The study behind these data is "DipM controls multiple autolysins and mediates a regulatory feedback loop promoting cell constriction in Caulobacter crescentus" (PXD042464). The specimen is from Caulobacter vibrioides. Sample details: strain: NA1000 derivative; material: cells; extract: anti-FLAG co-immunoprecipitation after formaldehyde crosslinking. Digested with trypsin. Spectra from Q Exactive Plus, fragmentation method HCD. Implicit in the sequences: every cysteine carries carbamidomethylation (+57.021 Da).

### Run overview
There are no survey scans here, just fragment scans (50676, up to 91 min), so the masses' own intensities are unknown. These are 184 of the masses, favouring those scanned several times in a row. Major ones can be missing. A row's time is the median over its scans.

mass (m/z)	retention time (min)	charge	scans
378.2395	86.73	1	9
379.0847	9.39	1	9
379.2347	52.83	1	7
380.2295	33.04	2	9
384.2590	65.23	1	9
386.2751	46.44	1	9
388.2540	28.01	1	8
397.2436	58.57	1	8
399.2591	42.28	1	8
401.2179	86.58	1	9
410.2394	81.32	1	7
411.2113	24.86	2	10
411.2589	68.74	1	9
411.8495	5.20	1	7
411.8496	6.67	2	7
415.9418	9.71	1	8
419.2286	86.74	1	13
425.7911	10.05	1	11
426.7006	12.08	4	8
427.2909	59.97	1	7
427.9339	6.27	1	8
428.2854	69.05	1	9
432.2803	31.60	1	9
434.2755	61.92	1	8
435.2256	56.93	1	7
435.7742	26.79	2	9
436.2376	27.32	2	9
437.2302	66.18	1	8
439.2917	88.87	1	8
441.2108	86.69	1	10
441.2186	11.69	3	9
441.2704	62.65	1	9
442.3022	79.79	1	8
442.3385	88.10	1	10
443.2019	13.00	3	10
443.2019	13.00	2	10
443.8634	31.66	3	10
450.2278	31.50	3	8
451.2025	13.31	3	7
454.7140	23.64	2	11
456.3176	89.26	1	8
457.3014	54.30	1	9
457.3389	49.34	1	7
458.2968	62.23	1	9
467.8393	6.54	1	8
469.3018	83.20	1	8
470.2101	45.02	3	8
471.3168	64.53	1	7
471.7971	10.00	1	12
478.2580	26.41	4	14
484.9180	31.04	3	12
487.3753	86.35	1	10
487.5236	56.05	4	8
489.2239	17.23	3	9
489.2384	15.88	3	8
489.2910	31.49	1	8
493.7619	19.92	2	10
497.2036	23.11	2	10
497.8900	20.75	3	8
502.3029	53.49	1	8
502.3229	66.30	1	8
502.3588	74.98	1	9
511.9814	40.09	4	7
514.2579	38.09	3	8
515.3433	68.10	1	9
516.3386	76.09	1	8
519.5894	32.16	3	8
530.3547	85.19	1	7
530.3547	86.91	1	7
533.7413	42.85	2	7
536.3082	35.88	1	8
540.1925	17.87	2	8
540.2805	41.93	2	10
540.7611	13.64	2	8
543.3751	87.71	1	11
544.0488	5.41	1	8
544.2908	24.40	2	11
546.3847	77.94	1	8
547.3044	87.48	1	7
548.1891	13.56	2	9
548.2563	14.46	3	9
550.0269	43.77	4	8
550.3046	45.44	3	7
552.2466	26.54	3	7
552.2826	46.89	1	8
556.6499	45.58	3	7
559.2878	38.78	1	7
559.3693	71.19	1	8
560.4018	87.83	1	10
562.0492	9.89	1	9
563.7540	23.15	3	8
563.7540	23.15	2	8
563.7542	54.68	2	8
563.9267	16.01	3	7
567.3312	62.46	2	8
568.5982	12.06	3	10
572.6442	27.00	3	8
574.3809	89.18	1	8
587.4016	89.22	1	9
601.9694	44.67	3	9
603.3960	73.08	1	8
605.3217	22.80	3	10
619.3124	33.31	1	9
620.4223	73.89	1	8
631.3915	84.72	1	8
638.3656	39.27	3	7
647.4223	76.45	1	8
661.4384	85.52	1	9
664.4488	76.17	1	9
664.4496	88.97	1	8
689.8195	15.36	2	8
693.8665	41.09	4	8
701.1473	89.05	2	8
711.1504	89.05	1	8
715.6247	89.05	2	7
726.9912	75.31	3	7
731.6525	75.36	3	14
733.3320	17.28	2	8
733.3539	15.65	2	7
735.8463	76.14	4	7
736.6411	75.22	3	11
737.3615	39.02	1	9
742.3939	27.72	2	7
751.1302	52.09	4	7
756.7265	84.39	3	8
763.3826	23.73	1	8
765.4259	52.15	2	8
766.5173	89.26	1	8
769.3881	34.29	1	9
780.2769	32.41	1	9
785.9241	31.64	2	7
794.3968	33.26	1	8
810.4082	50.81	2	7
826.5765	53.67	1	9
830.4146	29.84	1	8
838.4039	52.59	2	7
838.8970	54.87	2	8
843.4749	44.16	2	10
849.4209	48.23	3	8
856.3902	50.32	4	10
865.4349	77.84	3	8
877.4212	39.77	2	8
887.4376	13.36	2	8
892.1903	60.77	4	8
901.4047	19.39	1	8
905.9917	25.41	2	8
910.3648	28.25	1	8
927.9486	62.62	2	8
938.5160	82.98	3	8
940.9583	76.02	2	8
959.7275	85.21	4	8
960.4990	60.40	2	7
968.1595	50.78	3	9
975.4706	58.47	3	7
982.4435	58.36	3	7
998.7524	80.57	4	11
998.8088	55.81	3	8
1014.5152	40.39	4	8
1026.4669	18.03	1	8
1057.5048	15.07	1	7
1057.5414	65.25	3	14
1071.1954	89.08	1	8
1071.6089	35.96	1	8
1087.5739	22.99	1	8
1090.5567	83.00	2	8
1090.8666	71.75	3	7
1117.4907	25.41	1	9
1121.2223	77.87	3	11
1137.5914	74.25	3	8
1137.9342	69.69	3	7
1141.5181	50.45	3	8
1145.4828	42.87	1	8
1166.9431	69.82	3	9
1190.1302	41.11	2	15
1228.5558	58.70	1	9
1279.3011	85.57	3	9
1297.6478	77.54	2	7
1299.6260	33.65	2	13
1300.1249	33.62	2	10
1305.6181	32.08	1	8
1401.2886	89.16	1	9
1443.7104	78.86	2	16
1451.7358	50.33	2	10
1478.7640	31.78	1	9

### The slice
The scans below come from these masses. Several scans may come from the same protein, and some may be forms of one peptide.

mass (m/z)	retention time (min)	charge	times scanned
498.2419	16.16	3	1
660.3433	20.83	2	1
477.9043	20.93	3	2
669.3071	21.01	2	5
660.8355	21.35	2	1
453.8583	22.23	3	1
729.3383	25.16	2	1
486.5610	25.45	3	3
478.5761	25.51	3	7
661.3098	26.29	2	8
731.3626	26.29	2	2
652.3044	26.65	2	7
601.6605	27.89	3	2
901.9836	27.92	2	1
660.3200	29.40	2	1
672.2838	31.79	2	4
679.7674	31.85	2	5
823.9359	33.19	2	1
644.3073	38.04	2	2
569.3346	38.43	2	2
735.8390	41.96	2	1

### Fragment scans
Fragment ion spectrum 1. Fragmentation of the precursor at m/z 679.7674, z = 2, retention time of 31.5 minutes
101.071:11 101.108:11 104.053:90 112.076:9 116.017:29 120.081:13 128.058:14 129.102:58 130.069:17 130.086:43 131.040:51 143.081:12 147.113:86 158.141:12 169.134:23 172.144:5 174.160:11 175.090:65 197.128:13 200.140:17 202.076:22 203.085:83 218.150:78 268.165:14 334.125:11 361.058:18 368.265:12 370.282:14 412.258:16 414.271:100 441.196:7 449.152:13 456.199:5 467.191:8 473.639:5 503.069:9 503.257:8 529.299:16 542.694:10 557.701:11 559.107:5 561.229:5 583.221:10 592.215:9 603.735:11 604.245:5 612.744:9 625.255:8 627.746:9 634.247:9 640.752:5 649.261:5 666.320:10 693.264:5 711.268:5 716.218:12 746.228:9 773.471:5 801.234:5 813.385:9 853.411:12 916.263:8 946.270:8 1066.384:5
Top hit: unknown

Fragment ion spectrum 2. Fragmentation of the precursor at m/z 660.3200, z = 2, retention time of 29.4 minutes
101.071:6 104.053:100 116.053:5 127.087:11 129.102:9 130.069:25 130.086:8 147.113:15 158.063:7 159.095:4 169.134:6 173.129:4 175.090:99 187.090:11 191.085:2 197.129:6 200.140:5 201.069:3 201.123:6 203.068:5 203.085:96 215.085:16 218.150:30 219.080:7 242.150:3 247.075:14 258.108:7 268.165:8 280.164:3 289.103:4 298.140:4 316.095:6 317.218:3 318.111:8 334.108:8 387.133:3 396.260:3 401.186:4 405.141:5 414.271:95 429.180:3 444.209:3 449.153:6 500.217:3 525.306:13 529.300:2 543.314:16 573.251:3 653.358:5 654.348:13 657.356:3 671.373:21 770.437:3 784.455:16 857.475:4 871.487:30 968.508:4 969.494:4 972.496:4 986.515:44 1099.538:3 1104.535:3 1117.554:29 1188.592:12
Top hit: no peptide assigned

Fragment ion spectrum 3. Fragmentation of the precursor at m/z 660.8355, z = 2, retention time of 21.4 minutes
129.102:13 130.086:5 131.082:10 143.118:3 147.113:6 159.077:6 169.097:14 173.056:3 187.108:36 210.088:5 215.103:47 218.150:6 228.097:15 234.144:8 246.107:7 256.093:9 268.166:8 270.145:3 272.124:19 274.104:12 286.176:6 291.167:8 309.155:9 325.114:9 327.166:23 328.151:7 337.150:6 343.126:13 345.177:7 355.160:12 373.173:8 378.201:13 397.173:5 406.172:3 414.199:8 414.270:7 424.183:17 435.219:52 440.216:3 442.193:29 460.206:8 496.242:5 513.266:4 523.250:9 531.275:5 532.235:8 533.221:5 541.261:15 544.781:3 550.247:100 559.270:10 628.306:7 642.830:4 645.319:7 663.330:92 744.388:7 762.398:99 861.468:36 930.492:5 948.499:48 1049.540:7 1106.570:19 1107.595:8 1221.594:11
Top hit: VDGTSVVLN(deam)GSGSK
ID confidence: 99%
Source protein: Sialic acid-specific 9-O-acetylesterase (CCNA_03151, A0A0H3CCH7)
Assigned peaks: 550.247 (y6), 762.398 (y8), 663.330 (y7), 435.219 (y5), 948.499 (y10), 215.103 (b2), 187.108 (a2), 861.468 (y9), 442.193 (b5-H2O), 1106.570 (y12), 272.124 (b3), 541.261 (b6-H2O), 228.097 (int GTS-H2O), 129.102 (y1-H2O), 378.201 (y4), 355.160 (b4-H2O), 274.104 (int DGT), 1221.594 (y13), 131.082 (int GT-CO), 559.270 (b6), 256.093 (int DGT-H2O), 373.173 (b4), 291.167 (y3), 268.166 (int SVV-H2O), 460.206 (b5), 532.235 (y6-H2O), 234.144 (y2), 345.177 (a4), 1049.540 (y11), 645.319 (y7-H2O), 246.107 (int GTS), 744.388 (y8-H2O), 159.077 (int GT), 147.113 (y1), 286.176 (int SVV), 533.221 (y6-NH3), 930.492 (y10-H2O), 531.275 (a6), 130.086 (y1-NH3), 173.056 (int DG), 544.781 (y12-H2O++)

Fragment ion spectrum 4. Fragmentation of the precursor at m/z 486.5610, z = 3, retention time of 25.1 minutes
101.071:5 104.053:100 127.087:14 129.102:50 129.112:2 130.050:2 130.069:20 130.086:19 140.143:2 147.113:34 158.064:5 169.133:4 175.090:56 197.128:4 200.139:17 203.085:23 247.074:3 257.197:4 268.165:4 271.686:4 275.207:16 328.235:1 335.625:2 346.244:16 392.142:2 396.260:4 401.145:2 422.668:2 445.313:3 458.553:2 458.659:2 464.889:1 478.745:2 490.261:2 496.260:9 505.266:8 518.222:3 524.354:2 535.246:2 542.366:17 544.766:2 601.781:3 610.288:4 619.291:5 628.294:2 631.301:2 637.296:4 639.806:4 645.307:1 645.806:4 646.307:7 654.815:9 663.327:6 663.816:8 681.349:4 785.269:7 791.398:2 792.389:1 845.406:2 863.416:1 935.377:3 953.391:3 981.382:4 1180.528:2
Top hit: MAMDSLQDPVAKK with an aluminium ion in place of three protons (+23.958 Da); the site is not settled
ID confidence: 90%
Source protein: Soluble lytic murein transglycosylase SdpA (sdpA, A0A0H3C7P1)
Assigned peaks: 104.053 (imm. M), 175.090 (a2), 129.102 (y1-H2O), 147.113 (y1), 203.085 (b2), 130.086 (y1-NH3), 542.366 (y5), 200.139 (int AK), 275.207 (y2), 346.244 (y3), 654.815 (y12-H2O++), 496.260 (y9-H2O++), 505.266 (y9++), 663.816 (y12++), 619.291 (y11-H2O++), 101.071 (imm. Q), 681.349 (y6), 271.686 (y5++), 257.197 (y2-H2O), 169.133 (int PV-CO), 268.165 (int PVA), 197.128 (int PV), 396.260 (int PVAK), 247.074 (int MD), 445.313 (y4), 791.398 (y7-H2O), 628.294 (y11++), 792.389 (y7-NH3), 328.235 (y3-H2O)

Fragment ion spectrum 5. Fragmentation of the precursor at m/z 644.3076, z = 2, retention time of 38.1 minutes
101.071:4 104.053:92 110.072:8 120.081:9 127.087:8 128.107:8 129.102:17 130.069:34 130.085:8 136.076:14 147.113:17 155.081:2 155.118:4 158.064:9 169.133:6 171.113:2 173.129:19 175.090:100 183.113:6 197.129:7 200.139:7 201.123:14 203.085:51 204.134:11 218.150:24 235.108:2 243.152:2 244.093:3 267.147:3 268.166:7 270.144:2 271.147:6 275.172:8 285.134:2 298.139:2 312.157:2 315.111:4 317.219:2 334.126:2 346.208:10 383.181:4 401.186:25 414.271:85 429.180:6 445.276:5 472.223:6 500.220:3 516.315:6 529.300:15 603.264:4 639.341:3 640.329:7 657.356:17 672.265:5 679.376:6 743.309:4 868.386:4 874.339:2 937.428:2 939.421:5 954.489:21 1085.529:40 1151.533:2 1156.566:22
Top hit: MAMD(-h2o)SLQDPVAK
ID confidence: 70%
Runners-up: MAMDS(-h2o)LQDPVAK, 15%
Source protein: Soluble lytic murein transglycosylase SdpA (sdpA, A0A0H3C7P1)
Assigned peaks (top candidate): 175.090 (a2), 104.053 (imm. M), 414.271 (y4), 203.085 (b2), 1085.529 (y10), 218.150 (y2), 1156.566 (y11), 954.489 (y9), 657.356 (y6), 129.102 (y1-H2O), 147.113 (y1), 529.300 (y5), 201.123 (y2-NH3), 130.085 (y1-NH3), 268.166 (int PVA), 197.129 (int PV), 200.139 (y2-H2O), 640.329 (y6-NH3), 429.180 (int MD(-h2o)SL), 169.133 (int PV-CO), 101.071 (imm. Q), 244.093 (int QD), 639.341 (y6-H2O), 317.219 (y3), 334.126 (b3), 171.113 (int VA), 298.139 (int D(-h2o)SL), 874.339 (b8), 312.157 (int DPV)

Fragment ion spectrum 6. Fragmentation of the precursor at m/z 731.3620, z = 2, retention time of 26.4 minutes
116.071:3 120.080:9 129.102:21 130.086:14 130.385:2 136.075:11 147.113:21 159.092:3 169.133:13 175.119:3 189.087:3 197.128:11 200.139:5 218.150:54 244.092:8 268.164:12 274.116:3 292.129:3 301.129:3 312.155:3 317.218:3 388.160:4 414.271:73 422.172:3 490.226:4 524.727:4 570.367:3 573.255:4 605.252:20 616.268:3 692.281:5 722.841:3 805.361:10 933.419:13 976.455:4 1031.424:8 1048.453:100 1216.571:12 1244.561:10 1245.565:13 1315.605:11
Top hit: RMAMDSLQDPVAK
ID confidence: 99%
Source protein: Soluble lytic murein transglycosylase SdpA (sdpA, A0A0H3C7P1)
Assigned peaks: 1048.453 (b9), 414.271 (y4), 218.150 (y2), 129.102 (y1-H2O), 147.113 (y1), 605.252 (b5), 130.086 (y1-NH3), 933.419 (b8), 169.133 (int PV-CO), 1245.565 (b11 isotope), 268.164 (int PVA), 1216.571 (a11), 1315.605 (b12), 197.128 (int PV), 1244.561 (b11), 805.361 (b7), 244.092 (int QD), 1031.424 (b9-NH3), 692.281 (b6), 200.139 (y2-H2O), 524.727 (b9++), 573.255 (b10++), 490.226 (b4), 722.841 (parent-NH3++), 317.218 (y3), 312.155 (int DPV)

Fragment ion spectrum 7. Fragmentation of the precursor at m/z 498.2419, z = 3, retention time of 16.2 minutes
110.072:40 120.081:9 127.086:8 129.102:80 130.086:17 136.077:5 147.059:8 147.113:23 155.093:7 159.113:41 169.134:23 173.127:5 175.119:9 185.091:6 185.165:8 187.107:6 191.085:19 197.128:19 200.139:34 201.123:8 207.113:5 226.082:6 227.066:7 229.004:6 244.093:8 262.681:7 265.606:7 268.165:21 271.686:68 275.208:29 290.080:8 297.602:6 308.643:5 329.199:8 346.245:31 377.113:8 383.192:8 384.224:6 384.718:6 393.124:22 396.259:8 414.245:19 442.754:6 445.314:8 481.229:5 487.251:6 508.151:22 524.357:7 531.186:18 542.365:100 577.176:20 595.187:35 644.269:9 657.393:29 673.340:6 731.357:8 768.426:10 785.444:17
Relative to scan 4, the neutral mass is about 35.04 Da heavier. The peaks in common include that scan's y1, y2, y3, y4, y5 and y5++.
Top hit: (carb)-M(ox)AMDSLQDPVAKK
ID confidence: 60%
Runners-up: (carb)-MAM(ox)DSLQDPVAKK, 30%
Source protein: Soluble lytic murein transglycosylase SdpA (sdpA, A0A0H3C7P1)
Assigned peaks (top candidate): 542.365 (y5), 129.102 (y1-H2O), 271.686 (y5++), 595.187 (b5), 200.139 (int AK), 346.245 (y3), 657.393 (y6), 275.208 (y2), 147.113 (y1), 169.134 (int PV-CO), 393.124 (b3), 508.151 (b4), 268.165 (int PVA), 577.176 (b5-H2O), 197.128 (int PV), 531.186 (b5-CH4SO), 785.444 (y7), 130.086 (y1-NH3), 768.426 (y7-NH3), 644.269 (b6-CH4SO), 244.093 (int QD), 396.259 (int PVAK), 383.192 (int DPVA), 445.314 (y4), 201.123 (int SL), 329.199 (y6++), 384.224 (y7-H2O++), 384.718 (y7-NH3++), 173.127 (int SL-CO)

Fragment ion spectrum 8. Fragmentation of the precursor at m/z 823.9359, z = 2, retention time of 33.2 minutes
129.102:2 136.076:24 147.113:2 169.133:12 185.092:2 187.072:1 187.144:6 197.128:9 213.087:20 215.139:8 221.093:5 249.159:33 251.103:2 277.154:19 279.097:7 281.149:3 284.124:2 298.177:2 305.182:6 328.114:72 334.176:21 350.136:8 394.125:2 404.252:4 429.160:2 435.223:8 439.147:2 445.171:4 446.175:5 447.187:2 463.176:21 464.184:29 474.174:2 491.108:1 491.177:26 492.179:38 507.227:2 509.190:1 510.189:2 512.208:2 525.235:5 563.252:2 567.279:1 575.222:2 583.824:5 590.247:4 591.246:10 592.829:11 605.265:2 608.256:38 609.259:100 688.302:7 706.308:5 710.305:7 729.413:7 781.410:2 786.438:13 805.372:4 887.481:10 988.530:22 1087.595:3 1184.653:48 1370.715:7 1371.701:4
Top hit: LYGEPVTTGPEVVSAK
ID confidence: 99%
Source protein: Sialic acid-specific 9-O-acetylesterase (CCNA_03151, A0A0H3CCH7)
Assigned peaks: 1184.653 (y12), 249.159 (a2), 136.076 (imm. Y), 988.530 (y10), 334.176 (b3), 277.154 (b2), 786.438 (y8), 592.829 (y12++), 887.481 (y9), 350.136 (int YGE), 1370.715 (y14), 729.413 (y7), 305.182 (y3), 583.824 (y12-H2O++), 404.252 (y4), 1087.595 (y11), 284.124 (int GEP), 298.177 (int PVT), 147.113 (y1), 447.187 (int YGEP), 129.102 (y1-H2O)

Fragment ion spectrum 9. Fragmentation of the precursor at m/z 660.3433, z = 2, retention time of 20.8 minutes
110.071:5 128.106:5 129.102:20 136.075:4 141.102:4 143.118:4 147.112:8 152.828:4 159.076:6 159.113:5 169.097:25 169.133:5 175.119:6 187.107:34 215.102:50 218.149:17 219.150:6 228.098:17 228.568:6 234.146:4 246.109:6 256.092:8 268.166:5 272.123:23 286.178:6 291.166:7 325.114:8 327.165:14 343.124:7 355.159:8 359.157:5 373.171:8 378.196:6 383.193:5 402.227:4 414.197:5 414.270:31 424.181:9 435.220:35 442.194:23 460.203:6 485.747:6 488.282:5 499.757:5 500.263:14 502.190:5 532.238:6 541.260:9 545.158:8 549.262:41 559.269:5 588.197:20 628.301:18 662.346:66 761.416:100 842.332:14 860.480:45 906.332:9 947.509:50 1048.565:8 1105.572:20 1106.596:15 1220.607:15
Compared with scan 3, the neutral mass is about 0.98 Da lighter. Recurring here: scan 3's b4, b5, b6, y1, y2, y3, y4 and y5. Moved by the same mass: scan 3's y6 to 549.262, y7 to 662.346, y8 to 761.416, y9 to 860.480, y10 to 947.509.
Top hit: VDGTSVVLNGSGSK
ID confidence: 99%
Source protein: Sialic acid-specific 9-O-acetylesterase (CCNA_03151, A0A0H3CCH7)
Assigned peaks: 761.416 (y8), 662.346 (y7), 947.509 (y10), 215.102 (b2), 860.480 (y9), 549.262 (y6), 435.220 (y5), 187.107 (a2), 442.194 (b5-H2O), 272.123 (b3), 1105.572 (y12), 129.102 (y1-H2O), 228.098 (int GTS-H2O), 1220.607 (y13), 541.260 (b6-H2O), 1048.565 (y11), 147.112 (y1), 355.159 (b4-H2O), 373.171 (b4), 291.166 (y3), 286.178 (int SVV), 460.203 (b5), 246.109 (int GTS), 378.196 (y4), 532.238 (y6-NH3), 159.076 (int GT), 268.166 (int SVV-H2O), 559.269 (b6), 234.146 (y2)

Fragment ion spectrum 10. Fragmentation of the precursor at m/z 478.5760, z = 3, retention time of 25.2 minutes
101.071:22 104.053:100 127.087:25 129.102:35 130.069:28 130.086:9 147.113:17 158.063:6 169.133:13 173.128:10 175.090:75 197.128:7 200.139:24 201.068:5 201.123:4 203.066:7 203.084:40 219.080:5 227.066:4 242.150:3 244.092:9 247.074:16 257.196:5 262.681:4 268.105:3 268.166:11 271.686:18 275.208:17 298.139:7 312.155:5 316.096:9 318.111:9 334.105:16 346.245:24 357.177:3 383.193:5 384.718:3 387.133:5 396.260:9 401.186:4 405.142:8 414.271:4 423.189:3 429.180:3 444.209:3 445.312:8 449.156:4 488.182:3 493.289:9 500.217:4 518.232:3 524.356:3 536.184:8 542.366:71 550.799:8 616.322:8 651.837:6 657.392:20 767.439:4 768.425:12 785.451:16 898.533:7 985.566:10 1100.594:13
Against scan 4, this peptide measures about 23.95 Da lighter. The peaks in common include that scan's b2, y1, y2, y3, y4, y5 and y5++. Moved by the same mass, divided by the ion's charge: that scan's y6 to 657.392, y9++ to 493.289, y11++ to 616.322, y12++ to 651.837.
Top hit: MAMDSLQDPVAKK
ID confidence: 99%
Source protein: Soluble lytic murein transglycosylase SdpA (sdpA, A0A0H3C7P1)
Assigned peaks: 104.053 (imm. M), 175.090 (a2), 542.366 (y5), 203.084 (b2), 129.102 (y1-H2O), 346.245 (y3), 200.139 (int AK), 101.071 (imm. Q), 657.392 (y6), 271.686 (y5++), 275.208 (y2), 147.113 (y1), 334.105 (int MDS), 785.451 (y7), 247.074 (int MD), 1100.594 (y10), 169.133 (int PV-CO), 768.425 (y7-NH3), 268.166 (int PVA), 985.566 (y9), 173.128 (int SL-CO), 318.111 (int AMD), 396.260 (int PVAK), 493.289 (y9++), 316.096 (int MDS-H2O), 130.086 (y1-NH3), 244.092 (int QD), 405.142 (int AMDS), 550.799 (y10++), 616.322 (y11++), 536.184 (b5), 445.312 (y4), 203.066 (int DS), 197.128 (int PV), 898.533 (y8), 651.837 (y12++), 257.196 (y2-H2O), 219.080 (int MD-CO), 312.155 (int DPV), 383.193 (int DPVA), 201.123 (int SL), 767.439 (y7-H2O), 449.156 (b4), 384.718 (y7-NH3++), 444.209 (int DSLQ), 357.177 (int LQD), 242.150 (int LQ)

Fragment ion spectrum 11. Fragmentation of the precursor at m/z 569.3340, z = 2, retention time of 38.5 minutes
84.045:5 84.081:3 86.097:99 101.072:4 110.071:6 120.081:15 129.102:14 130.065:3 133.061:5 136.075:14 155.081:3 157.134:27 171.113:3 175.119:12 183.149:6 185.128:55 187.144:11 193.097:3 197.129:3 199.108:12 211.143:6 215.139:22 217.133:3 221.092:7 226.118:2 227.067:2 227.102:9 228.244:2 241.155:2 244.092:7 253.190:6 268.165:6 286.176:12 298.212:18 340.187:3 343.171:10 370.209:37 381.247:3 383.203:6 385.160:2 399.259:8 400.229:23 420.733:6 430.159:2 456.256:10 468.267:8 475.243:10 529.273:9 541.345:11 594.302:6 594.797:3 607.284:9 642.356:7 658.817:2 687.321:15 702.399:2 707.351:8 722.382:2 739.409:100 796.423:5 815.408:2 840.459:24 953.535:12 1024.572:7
Top hit: LALTPLEPQR
ID confidence: 99%
Source protein: Bactofilin B BacB (bacB, A0A0H3CDZ6)
Assigned peaks: 739.409 (y6), 86.097 (imm. L/I), 185.128 (b2), 370.209 (y6++), 157.134 (a2), 840.459 (y7), 400.229 (y3), 215.139 (int LT), 298.212 (b3), 199.108 (int TP), 175.119 (y1), 953.535 (y8), 286.176 (int ALT), 187.144 (int LT-CO), 227.102 (int EP), 529.273 (y4), 399.259 (b4), 468.267 (y8-H2O++), 642.356 (y5), 1024.572 (y9), 211.143 (int PL), 183.149 (int PL-CO), 383.203 (y3-NH3), 420.733 (y7++), 268.165 (int ALT-H2O), 84.045 (imm. E-H2O), 101.072 (imm. Q), 171.113 (int TP-CO), 381.247 (b4-H2O), 197.129 (int LT-H2O), 340.187 (int PLE), 226.118 (int PQ), 722.382 (y6-NH3)

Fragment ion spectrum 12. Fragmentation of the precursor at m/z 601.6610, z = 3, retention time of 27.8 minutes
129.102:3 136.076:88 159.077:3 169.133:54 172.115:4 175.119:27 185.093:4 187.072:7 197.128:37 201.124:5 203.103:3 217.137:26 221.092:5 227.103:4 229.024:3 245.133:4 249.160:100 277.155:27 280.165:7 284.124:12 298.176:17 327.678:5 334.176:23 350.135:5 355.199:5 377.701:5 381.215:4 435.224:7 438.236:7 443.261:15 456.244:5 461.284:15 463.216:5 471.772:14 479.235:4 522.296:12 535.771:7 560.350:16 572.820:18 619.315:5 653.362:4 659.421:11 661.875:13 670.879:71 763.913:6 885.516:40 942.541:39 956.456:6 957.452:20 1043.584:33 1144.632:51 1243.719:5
Compared with scan 8, the neutral mass is about 156.10 Da heavier. The peaks in common include scan 8's b2 and b3. Moved by the same mass: that scan's y3 to 461.284 (y4 here), y4 to 560.350 (y5 here), y7 to 885.516 (y8 here), y8 to 942.541 (y9 here), y9 to 1043.584 (y10 here).
Top hit: LYGEPVTTGPEVVSAKR
ID confidence: 99%
Source protein: Sialic acid-specific 9-O-acetylesterase (CCNA_03151, A0A0H3CCH7)
Assigned peaks: 249.160 (a2), 136.076 (imm. Y), 670.879 (y13++), 169.133 (int PV-CO), 1144.632 (y11), 885.516 (y8), 942.541 (y9), 197.128 (int PV), 1043.584 (y10), 277.155 (b2), 175.119 (y1), 334.176 (b3), 572.820 (y11++), 298.176 (int PVT), 560.350 (y5), 461.284 (y4), 443.261 (y8++), 471.772 (y9++), 661.875 (y13-H2O++), 284.124 (int GEP), 522.296 (y10++), 659.421 (y6), 435.224 (a4), 187.072 (int GE), 280.165 (int PVT-H2O), 763.913 (y15++), 456.244 (int PVTTG), 350.135 (int YGE), 463.216 (b4), 221.092 (int YG), 201.124 (int VT), 185.093 (int TT-H2O), 227.103 (int EP), 159.077 (int TG), 203.103 (int TT)

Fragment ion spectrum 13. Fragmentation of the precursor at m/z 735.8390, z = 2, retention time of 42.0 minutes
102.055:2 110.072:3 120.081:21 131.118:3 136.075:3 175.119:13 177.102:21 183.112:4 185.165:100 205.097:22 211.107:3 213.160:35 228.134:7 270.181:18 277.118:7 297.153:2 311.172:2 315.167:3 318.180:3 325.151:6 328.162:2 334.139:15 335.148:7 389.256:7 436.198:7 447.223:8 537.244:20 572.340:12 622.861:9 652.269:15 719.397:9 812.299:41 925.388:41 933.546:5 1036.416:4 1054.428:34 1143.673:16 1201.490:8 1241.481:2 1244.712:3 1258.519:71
Top hit: VIGFELCDTTCR
ID confidence: 99%
Source protein: Sialic acid-specific 9-O-acetylesterase (CCNA_03151, A0A0H3CCH7)
Assigned peaks: 185.165 (a2), 1258.519 (y10), 812.299 (y6), 925.388 (y7), 213.160 (b2), 1054.428 (y8), 205.097 (int GF), 120.081 (imm. F), 177.102 (int GF-CO), 537.244 (y4), 270.181 (b3), 334.139 (int GFE), 652.269 (y5), 175.119 (y1), 1201.490 (y9), 447.223 (int IGFE), 335.148 (y2), 436.198 (y3), 277.118 (int FE), 1036.416 (y8-H2O), 318.180 (int IGF), 1241.481 (y10-NH3), 102.055 (imm. E)

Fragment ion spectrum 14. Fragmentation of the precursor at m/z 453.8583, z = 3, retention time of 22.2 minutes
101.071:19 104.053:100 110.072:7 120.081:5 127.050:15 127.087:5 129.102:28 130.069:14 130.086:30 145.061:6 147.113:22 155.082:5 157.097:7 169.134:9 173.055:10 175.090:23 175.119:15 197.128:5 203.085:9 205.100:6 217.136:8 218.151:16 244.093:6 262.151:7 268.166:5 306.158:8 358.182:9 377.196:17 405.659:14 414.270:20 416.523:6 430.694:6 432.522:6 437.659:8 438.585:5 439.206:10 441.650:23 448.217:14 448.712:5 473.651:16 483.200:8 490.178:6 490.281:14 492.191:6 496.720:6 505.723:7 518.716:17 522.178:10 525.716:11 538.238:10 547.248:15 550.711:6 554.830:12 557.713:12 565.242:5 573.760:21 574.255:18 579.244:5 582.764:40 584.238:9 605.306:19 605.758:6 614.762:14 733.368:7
Relative to scan 10, the neutral mass is about 74.15 Da lighter. Recurring here: that scan's b2 and y1. Shifted by that mass, divided by the ion's charge: that scan's y11++ to 579.244 (y10++ here), y12++ to 614.762 (y11++ here).
Top hit: MAM(ox)DSLQDPVAK plus a calcium ion in place of two protons (+37.947 Da), site not determined
ID confidence: 90%
Source protein: Soluble lytic murein transglycosylase SdpA (sdpA, A0A0H3C7P1)
Assigned peaks: 104.053 (imm. M), 582.764 (y11-CH4SO++), 130.086 (y1-NH3), 129.102 (y1-H2O), 175.090 (a2), 147.113 (y1), 414.270 (y4), 101.071 (imm. Q), 218.151 (y2), 547.248 (y10-CH4SO++), 614.762 (y11++), 448.217 (y8++), 439.206 (y8-H2O++), 203.085 (b2), 505.723 (y9++), 496.720 (y9-H2O++), 432.522 (parent-CH4SO+++), 605.758 (y11-H2O++), 268.166 (int PVA), 579.244 (y10++)

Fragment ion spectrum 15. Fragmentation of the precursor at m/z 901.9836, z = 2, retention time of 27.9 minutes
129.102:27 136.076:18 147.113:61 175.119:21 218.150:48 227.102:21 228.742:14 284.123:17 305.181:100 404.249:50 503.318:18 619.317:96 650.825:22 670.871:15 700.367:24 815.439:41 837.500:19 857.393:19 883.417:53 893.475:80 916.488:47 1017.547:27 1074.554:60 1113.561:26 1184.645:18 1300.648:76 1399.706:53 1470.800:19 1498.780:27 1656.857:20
Against scan 8, this peptide measures about 156.10 Da heavier. The peaks in common include scan 8's y1, y3, y4 and y12.
Top hit: RLYGEPVTTGPEVVSAK
ID confidence: 99%
Source protein: Sialic acid-specific 9-O-acetylesterase (CCNA_03151, A0A0H3CCH7)
Assigned peaks: 305.181 (y3), 619.317 (b5), 893.475 (parent-NH3++), 1300.648 (b12), 147.113 (y1), 1074.554 (b10), 1399.706 (b13), 404.249 (y4), 218.150 (y2), 916.488 (b8), 815.439 (b7), 1017.547 (b9), 1498.780 (b14), 129.102 (y1-H2O), 700.367 (b13++), 650.825 (b12++), 227.102 (int EP), 1656.857 (b16), 1470.800 (a14), 503.318 (y5), 1184.645 (y12), 136.076 (imm. Y), 284.123 (int GEP)

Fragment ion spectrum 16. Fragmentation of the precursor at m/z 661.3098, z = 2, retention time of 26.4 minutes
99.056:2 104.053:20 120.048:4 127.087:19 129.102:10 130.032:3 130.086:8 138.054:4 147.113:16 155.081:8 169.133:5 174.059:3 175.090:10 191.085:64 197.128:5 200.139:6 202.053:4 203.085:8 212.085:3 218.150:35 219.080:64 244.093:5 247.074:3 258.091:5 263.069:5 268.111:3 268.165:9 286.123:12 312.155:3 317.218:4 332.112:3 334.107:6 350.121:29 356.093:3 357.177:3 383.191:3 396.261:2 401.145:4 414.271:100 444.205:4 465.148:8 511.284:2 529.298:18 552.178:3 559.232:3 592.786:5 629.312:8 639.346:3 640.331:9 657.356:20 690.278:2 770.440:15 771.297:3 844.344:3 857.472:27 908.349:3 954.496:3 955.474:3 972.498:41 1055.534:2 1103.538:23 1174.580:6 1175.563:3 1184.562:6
Relative to scan 14, the neutral mass is about 37.95 Da lighter. Recurring here: scan 14's y1, y2 and y4.
Top hit: M(ox)AMDSLQDPVAK
ID confidence: 99%
Source protein: Soluble lytic murein transglycosylase SdpA (sdpA, A0A0H3C7P1)
Assigned peaks: 414.271 (y4), 219.080 (b2), 191.085 (a2), 972.498 (y9), 218.150 (y2), 350.121 (b3), 857.472 (y8), 1103.538 (y10), 104.053 (imm. M), 657.356 (y6), 529.298 (y5), 147.113 (y1), 770.440 (y7), 286.123 (b3-CH4SO), 129.102 (y1-H2O), 175.090 (int AM-CO), 268.165 (int PVA), 640.331 (y6-NH3), 629.312 (parent-CH4SO++), 203.085 (int AM), 155.081 (b2-CH4SO), 130.086 (y1-NH3), 465.148 (b4), 200.139 (y2-H2O), 334.107 (int MDS), 1174.580 (y11), 169.133 (int PV-CO), 197.128 (int PV), 244.093 (int QD), 317.218 (y3), 120.048 (a1), 908.349 (b8), 383.191 (int DPVA), 844.344 (b8-CH4SO), 954.496 (y9-H2O), 312.155 (int DPV), 332.112 (b3-H2O), 247.074 (int MD), 955.474 (y9-NH3), 639.346 (y6-H2O), 552.178 (b5), 357.177 (int LQD), 396.261 (y4-H2O), 511.284 (y5-H2O)

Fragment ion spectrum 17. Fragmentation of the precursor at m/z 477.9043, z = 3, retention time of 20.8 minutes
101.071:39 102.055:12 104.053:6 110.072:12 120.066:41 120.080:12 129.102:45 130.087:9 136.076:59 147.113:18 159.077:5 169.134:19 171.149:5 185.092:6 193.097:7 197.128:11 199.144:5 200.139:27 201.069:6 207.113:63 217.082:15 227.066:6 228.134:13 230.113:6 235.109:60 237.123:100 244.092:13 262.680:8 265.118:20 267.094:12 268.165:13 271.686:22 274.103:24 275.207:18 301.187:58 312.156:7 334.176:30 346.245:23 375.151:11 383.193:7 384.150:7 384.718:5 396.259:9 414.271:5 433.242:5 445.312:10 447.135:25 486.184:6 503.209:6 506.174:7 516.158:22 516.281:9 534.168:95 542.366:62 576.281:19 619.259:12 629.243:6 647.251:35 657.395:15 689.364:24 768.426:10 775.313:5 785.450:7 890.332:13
Relative to scan 10, this peptide measures about 2.02 Da lighter. The peaks in common include that scan's y1, y2, y3, y4, y5, y5++, y6 and y7. Moved by the same mass: that scan's b4 to 447.135, b5 to 534.168.
Top hit: M(ox)AMD(-h2o)SLQDPVAKK
ID confidence: 55%
Runners-up: MAM(ox)D(-h2o)SLQDPVAKK, 20%; other, 25%
Source protein: Soluble lytic murein transglycosylase SdpA (sdpA, A0A0H3C7P1), if the peptide is right
Assigned peaks (top candidate): 534.168 (b5), 542.366 (y5), 129.102 (y1-H2O), 101.071 (imm. Q), 647.251 (b6), 447.135 (b4), 346.245 (y3), 271.686 (y5++), 516.158 (b5-H2O), 147.113 (y1), 275.207 (y2), 657.395 (y6), 890.332 (b8), 268.165 (int PVA), 619.259 (a6), 768.426 (y7-NH3), 445.312 (y4), 130.087 (y1-NH3), 396.259 (int PVAK), 312.156 (int DPV), 785.450 (y7), 506.174 (a5), 383.193 (int DPVA), 201.069 (b2-H2O), 629.243 (b6-H2O), 104.053 (imm. M), 384.718 (y7-NH3++), 775.313 (b7)

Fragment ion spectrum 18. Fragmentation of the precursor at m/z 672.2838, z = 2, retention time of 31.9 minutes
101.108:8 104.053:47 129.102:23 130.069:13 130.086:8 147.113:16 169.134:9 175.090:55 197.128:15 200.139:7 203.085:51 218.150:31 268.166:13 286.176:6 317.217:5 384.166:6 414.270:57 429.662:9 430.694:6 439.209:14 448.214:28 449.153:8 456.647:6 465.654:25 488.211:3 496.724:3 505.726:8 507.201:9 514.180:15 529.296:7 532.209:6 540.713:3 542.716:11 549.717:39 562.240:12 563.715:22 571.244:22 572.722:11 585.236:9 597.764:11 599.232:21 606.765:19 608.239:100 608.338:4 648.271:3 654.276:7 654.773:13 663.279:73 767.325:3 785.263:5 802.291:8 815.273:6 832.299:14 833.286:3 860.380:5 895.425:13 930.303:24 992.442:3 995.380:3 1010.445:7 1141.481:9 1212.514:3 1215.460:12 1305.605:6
Top hit: no peptide assigned

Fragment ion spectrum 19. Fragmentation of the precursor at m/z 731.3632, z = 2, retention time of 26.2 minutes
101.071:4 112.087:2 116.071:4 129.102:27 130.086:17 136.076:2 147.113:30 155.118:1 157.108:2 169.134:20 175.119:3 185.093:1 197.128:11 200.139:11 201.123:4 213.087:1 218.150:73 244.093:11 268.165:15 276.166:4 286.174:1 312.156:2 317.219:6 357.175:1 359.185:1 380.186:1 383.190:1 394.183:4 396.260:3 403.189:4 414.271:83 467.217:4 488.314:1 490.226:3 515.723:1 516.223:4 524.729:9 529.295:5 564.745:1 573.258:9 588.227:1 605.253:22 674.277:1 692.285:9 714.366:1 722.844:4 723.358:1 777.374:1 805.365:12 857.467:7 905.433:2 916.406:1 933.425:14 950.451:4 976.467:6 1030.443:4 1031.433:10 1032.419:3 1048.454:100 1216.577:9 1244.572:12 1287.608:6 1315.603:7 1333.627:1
The same precursor as scan 6 and at about the same time. Shared peaks include scan 6's b9++, b10++, b11, b12, y1, y2, y3 and y4.
Top hit: RMAMDSLQDPVAK
ID confidence: 99%
Source protein: Soluble lytic murein transglycosylase SdpA (sdpA, A0A0H3C7P1)
Assigned peaks: 1048.454 (b9), 414.271 (y4), 218.150 (y2), 147.113 (y1), 129.102 (y1-H2O), 605.253 (b5), 169.134 (int PV-CO), 130.086 (y1-NH3), 268.165 (int PVA), 933.425 (b8), 805.365 (b7), 1244.572 (b11), 200.139 (y2-H2O), 197.128 (int PV), 244.093 (int QD), 1031.433 (b9-NH3), 1216.577 (a11), 524.729 (b9++), 692.285 (b6), 573.258 (b10++), 1315.603 (b12), 857.467 (y8), 1287.608 (y12-H2O), 317.219 (y3), 529.295 (y5), 201.123 (y2-NH3), 394.183 (b7-H2O++), 101.071 (imm. Q), 722.844 (parent-NH3++), 467.217 (b8++), 403.189 (b7++), 1030.443 (b9-H2O), 490.226 (b4), 396.260 (y4-H2O), 905.433 (a8), 112.087 (imm. R-NH3), 312.156 (int DPV), 777.374 (a7), 185.093 (int DP-CO), 916.406 (b8-NH3), 674.277 (b6-H2O), 588.227 (b5-NH3), 357.175 (int LQD), 564.745 (b10-NH3++), 383.190 (int DPVA), 515.723 (b9-H2O++), 213.087 (int DP), 359.185 (b3)

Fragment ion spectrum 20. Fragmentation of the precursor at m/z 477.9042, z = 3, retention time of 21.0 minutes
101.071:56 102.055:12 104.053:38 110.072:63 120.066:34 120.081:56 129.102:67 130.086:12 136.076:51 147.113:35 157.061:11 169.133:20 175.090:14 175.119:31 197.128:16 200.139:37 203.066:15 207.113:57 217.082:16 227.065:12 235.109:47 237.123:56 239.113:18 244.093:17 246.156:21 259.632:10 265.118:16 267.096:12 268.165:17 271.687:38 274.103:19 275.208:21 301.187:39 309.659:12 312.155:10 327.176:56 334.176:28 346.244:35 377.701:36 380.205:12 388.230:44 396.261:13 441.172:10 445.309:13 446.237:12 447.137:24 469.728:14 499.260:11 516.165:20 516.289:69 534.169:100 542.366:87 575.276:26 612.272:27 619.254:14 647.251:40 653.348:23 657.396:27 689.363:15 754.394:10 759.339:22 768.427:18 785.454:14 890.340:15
Relative to scan 10, the neutral mass is about 2.02 Da lighter. The peaks in common include that scan's y1, y2, y3, y4, y5, y5++, y6 and y7. Shifted by that mass: scan 10's b4 to 447.137, b5 to 534.169.
Top hit: M(ox)AMD(-h2o)SLQDPVAKK
ID confidence: 50%
Runners-up: MAM(ox)D(-h2o)SLQDPVAKK, 30%; other, 20%
Source protein: Soluble lytic murein transglycosylase SdpA (sdpA, A0A0H3C7P1)
Assigned peaks (top candidate): 534.169 (b5), 542.366 (y5), 129.102 (y1-H2O), 101.071 (imm. Q), 647.251 (b6), 104.053 (imm. M), 271.687 (y5++), 147.113 (y1), 346.244 (y3), 657.396 (y6), 447.137 (b4), 275.208 (y2), 768.427 (y7-NH3), 268.165 (int PVA), 890.340 (b8), 785.454 (y7), 619.254 (a6), 396.261 (int PVAK), 445.309 (y4), 130.086 (y1-NH3), 312.155 (int DPV)

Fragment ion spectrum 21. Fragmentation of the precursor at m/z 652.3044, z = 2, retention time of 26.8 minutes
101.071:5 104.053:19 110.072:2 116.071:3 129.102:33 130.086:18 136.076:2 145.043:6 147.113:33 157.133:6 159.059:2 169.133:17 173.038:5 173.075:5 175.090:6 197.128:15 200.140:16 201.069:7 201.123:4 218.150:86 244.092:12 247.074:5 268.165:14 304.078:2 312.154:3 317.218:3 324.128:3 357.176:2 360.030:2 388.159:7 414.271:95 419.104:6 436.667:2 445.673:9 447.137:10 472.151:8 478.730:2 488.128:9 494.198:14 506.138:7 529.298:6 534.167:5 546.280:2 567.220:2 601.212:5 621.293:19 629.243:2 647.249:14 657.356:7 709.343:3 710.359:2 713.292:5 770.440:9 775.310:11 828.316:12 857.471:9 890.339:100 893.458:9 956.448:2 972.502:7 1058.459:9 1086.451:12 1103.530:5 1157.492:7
Top hit: unidentified

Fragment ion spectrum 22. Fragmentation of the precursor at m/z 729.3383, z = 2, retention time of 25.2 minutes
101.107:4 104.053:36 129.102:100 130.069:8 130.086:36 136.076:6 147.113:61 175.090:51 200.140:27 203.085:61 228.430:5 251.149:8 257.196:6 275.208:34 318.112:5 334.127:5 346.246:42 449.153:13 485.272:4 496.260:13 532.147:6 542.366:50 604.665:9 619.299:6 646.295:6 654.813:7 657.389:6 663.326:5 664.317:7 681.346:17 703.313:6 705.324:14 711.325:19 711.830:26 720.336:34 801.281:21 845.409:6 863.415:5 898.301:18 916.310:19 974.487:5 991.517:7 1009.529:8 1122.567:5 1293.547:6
The same neutral mass as scan 4, in a different charge state and at about the same time. The peaks in common include scan 4's b2, y1, y2, y3, y5 and y6.
Top hit: MAMDSLQDPVAKK with an aluminium ion in place of three protons (+23.958 Da) (unlocalised)
ID confidence: 90%
Source protein: Soluble lytic murein transglycosylase SdpA (sdpA, A0A0H3C7P1)
Assigned peaks: 129.102 (y1-H2O), 147.113 (y1), 203.085 (b2), 175.090 (a2), 542.366 (y5), 346.246 (y3), 130.086 (y1-NH3), 104.053 (imm. M), 720.336 (parent-H2O++), 275.208 (y2), 200.140 (int AK), 916.310 (b8), 898.301 (b8-H2O), 681.346 (y6), 496.260 (y9-H2O++), 449.153 (b4), 1009.529 (y9), 654.813 (y12-H2O++), 991.517 (y9-H2O), 664.317 (y6-NH3), 1293.547 (b12-H2O), 619.299 (y11-H2O++), 257.196 (y2-H2O), 318.112 (int AMD), 334.127 (b3), 101.107 (imm. K)

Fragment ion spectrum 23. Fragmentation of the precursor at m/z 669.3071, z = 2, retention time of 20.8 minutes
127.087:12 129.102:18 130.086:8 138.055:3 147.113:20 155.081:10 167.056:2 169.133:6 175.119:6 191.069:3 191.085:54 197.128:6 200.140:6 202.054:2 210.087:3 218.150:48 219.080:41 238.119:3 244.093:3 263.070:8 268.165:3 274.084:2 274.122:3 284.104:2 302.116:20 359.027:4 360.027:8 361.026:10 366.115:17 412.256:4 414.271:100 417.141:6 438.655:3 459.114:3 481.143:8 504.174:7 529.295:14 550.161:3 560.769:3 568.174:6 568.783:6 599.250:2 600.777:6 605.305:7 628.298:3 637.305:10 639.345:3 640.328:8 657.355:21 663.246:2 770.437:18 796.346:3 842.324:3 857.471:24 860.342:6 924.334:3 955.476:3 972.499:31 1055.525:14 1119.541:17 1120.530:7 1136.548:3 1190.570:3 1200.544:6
Relative to scan 16, this peptide measures about 15.99 Da heavier. The peaks in common include scan 16's y1, y2, y4, y5, y6, y7, y8 and y9. Shifted by that mass: that scan's b3 to 366.115, b4 to 481.143, b5 to 568.174, b8 to 924.334, y10 to 1119.541.
Top hit: M(ox)AM(ox)DSLQDPVAK
ID confidence: 99%
Source protein: Soluble lytic murein transglycosylase SdpA (sdpA, A0A0H3C7P1)
Assigned peaks: 414.271 (y4), 191.085 (a2), 218.150 (y2), 219.080 (b2), 972.499 (y9), 857.471 (y8), 657.355 (y6), 147.113 (y1), 302.116 (b3-CH4SO), 770.437 (y7), 129.102 (y1-H2O), 1119.541 (y10), 366.115 (b3), 529.295 (y5), 155.081 (b2-CH4SO), 637.305 (parent-CH4SO++), 130.086 (y1-NH3), 640.328 (y6-NH3), 481.143 (b4), 263.070 (int M(ox)D), 504.174 (b5-CH4SO), 200.140 (y2-H2O), 169.133 (int PV-CO), 860.342 (b8-CH4SO), 417.141 (b4-CH4SO), 568.174 (b5), 197.128 (int PV), 268.165 (int PVA), 550.161 (b5-H2O), 924.334 (b8), 1190.570 (y11), 639.345 (y6-H2O), 955.476 (y9-NH3), 244.093 (int QD), 663.246 (b6-H2O)

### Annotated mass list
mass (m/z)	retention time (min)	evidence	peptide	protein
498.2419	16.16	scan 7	(carb)-M(ox)AMDSLQDPVAKK (site uncertain)	sdpA
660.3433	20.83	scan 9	VDGTSVVLNGSGSK	Sialic acid-specific 9-O-acetylesterase (A0A0H3CCH7)
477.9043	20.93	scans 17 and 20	M(ox)AMD(-h2o)SLQDPVAKK (uncertain)	sdpA, if the peptide is right
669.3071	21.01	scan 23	M(ox)AM(ox)DSLQDPVAK	sdpA
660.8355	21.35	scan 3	VDGTSVVLN(deam)GSGSK	Sialic acid-specific 9-O-acetylesterase (A0A0H3CCH7)
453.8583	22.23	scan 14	MAM(ox)DSLQDPVAK and a calcium ion in place of two protons (+37.947 Da), position not fixed by the fragments	sdpA
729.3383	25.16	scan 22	MAMDSLQDPVAKK and an aluminium ion in place of three protons (+23.958 Da), position not fixed by the fragments	sdpA
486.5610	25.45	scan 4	MAMDSLQDPVAKK with an aluminium ion in place of three protons (+23.958 Da) (unlocalised)	sdpA
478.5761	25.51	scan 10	MAMDSLQDPVAKK	sdpA
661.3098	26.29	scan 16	M(ox)AMDSLQDPVAK	sdpA
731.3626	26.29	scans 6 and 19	RMAMDSLQDPVAK	sdpA
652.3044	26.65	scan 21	unknown	-
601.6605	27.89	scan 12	LYGEPVTTGPEVVSAKR	Sialic acid-specific 9-O-acetylesterase (A0A0H3CCH7)
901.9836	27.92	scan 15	RLYGEPVTTGPEVVSAK	Sialic acid-specific 9-O-acetylesterase (A0A0H3CCH7)
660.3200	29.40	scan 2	unknown	-
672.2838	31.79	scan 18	unknown	-
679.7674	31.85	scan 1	unknown	-
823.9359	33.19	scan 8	LYGEPVTTGPEVVSAK	Sialic acid-specific 9-O-acetylesterase (A0A0H3CCH7)
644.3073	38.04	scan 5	MAMD(-h2o)SLQDPVAK (site uncertain)	sdpA
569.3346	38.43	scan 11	LALTPLEPQR	bacB
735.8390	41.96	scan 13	VIGFELCDTTCR	Sialic acid-specific 9-O-acetylesterase (A0A0H3CCH7)

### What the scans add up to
- Scans 3, 8, 9, 12, 13 and 15: 5 peptides of Sialic acid-specific 9-O-acetylesterase (CCNA_03151, A0A0H3CCH7). These scans cover residues 535-552, 577-588 and 594-607 of its 637 residues.
- Scans 4, 5, 6, 7, 10, 14, 16, 19, 20, 22 and 23: 3 peptides of Soluble lytic murein transglycosylase SdpA (sdpA, A0A0H3C7P1). These scans cover residues 75-88 of its 699 residues. Scan 17 may belong here too.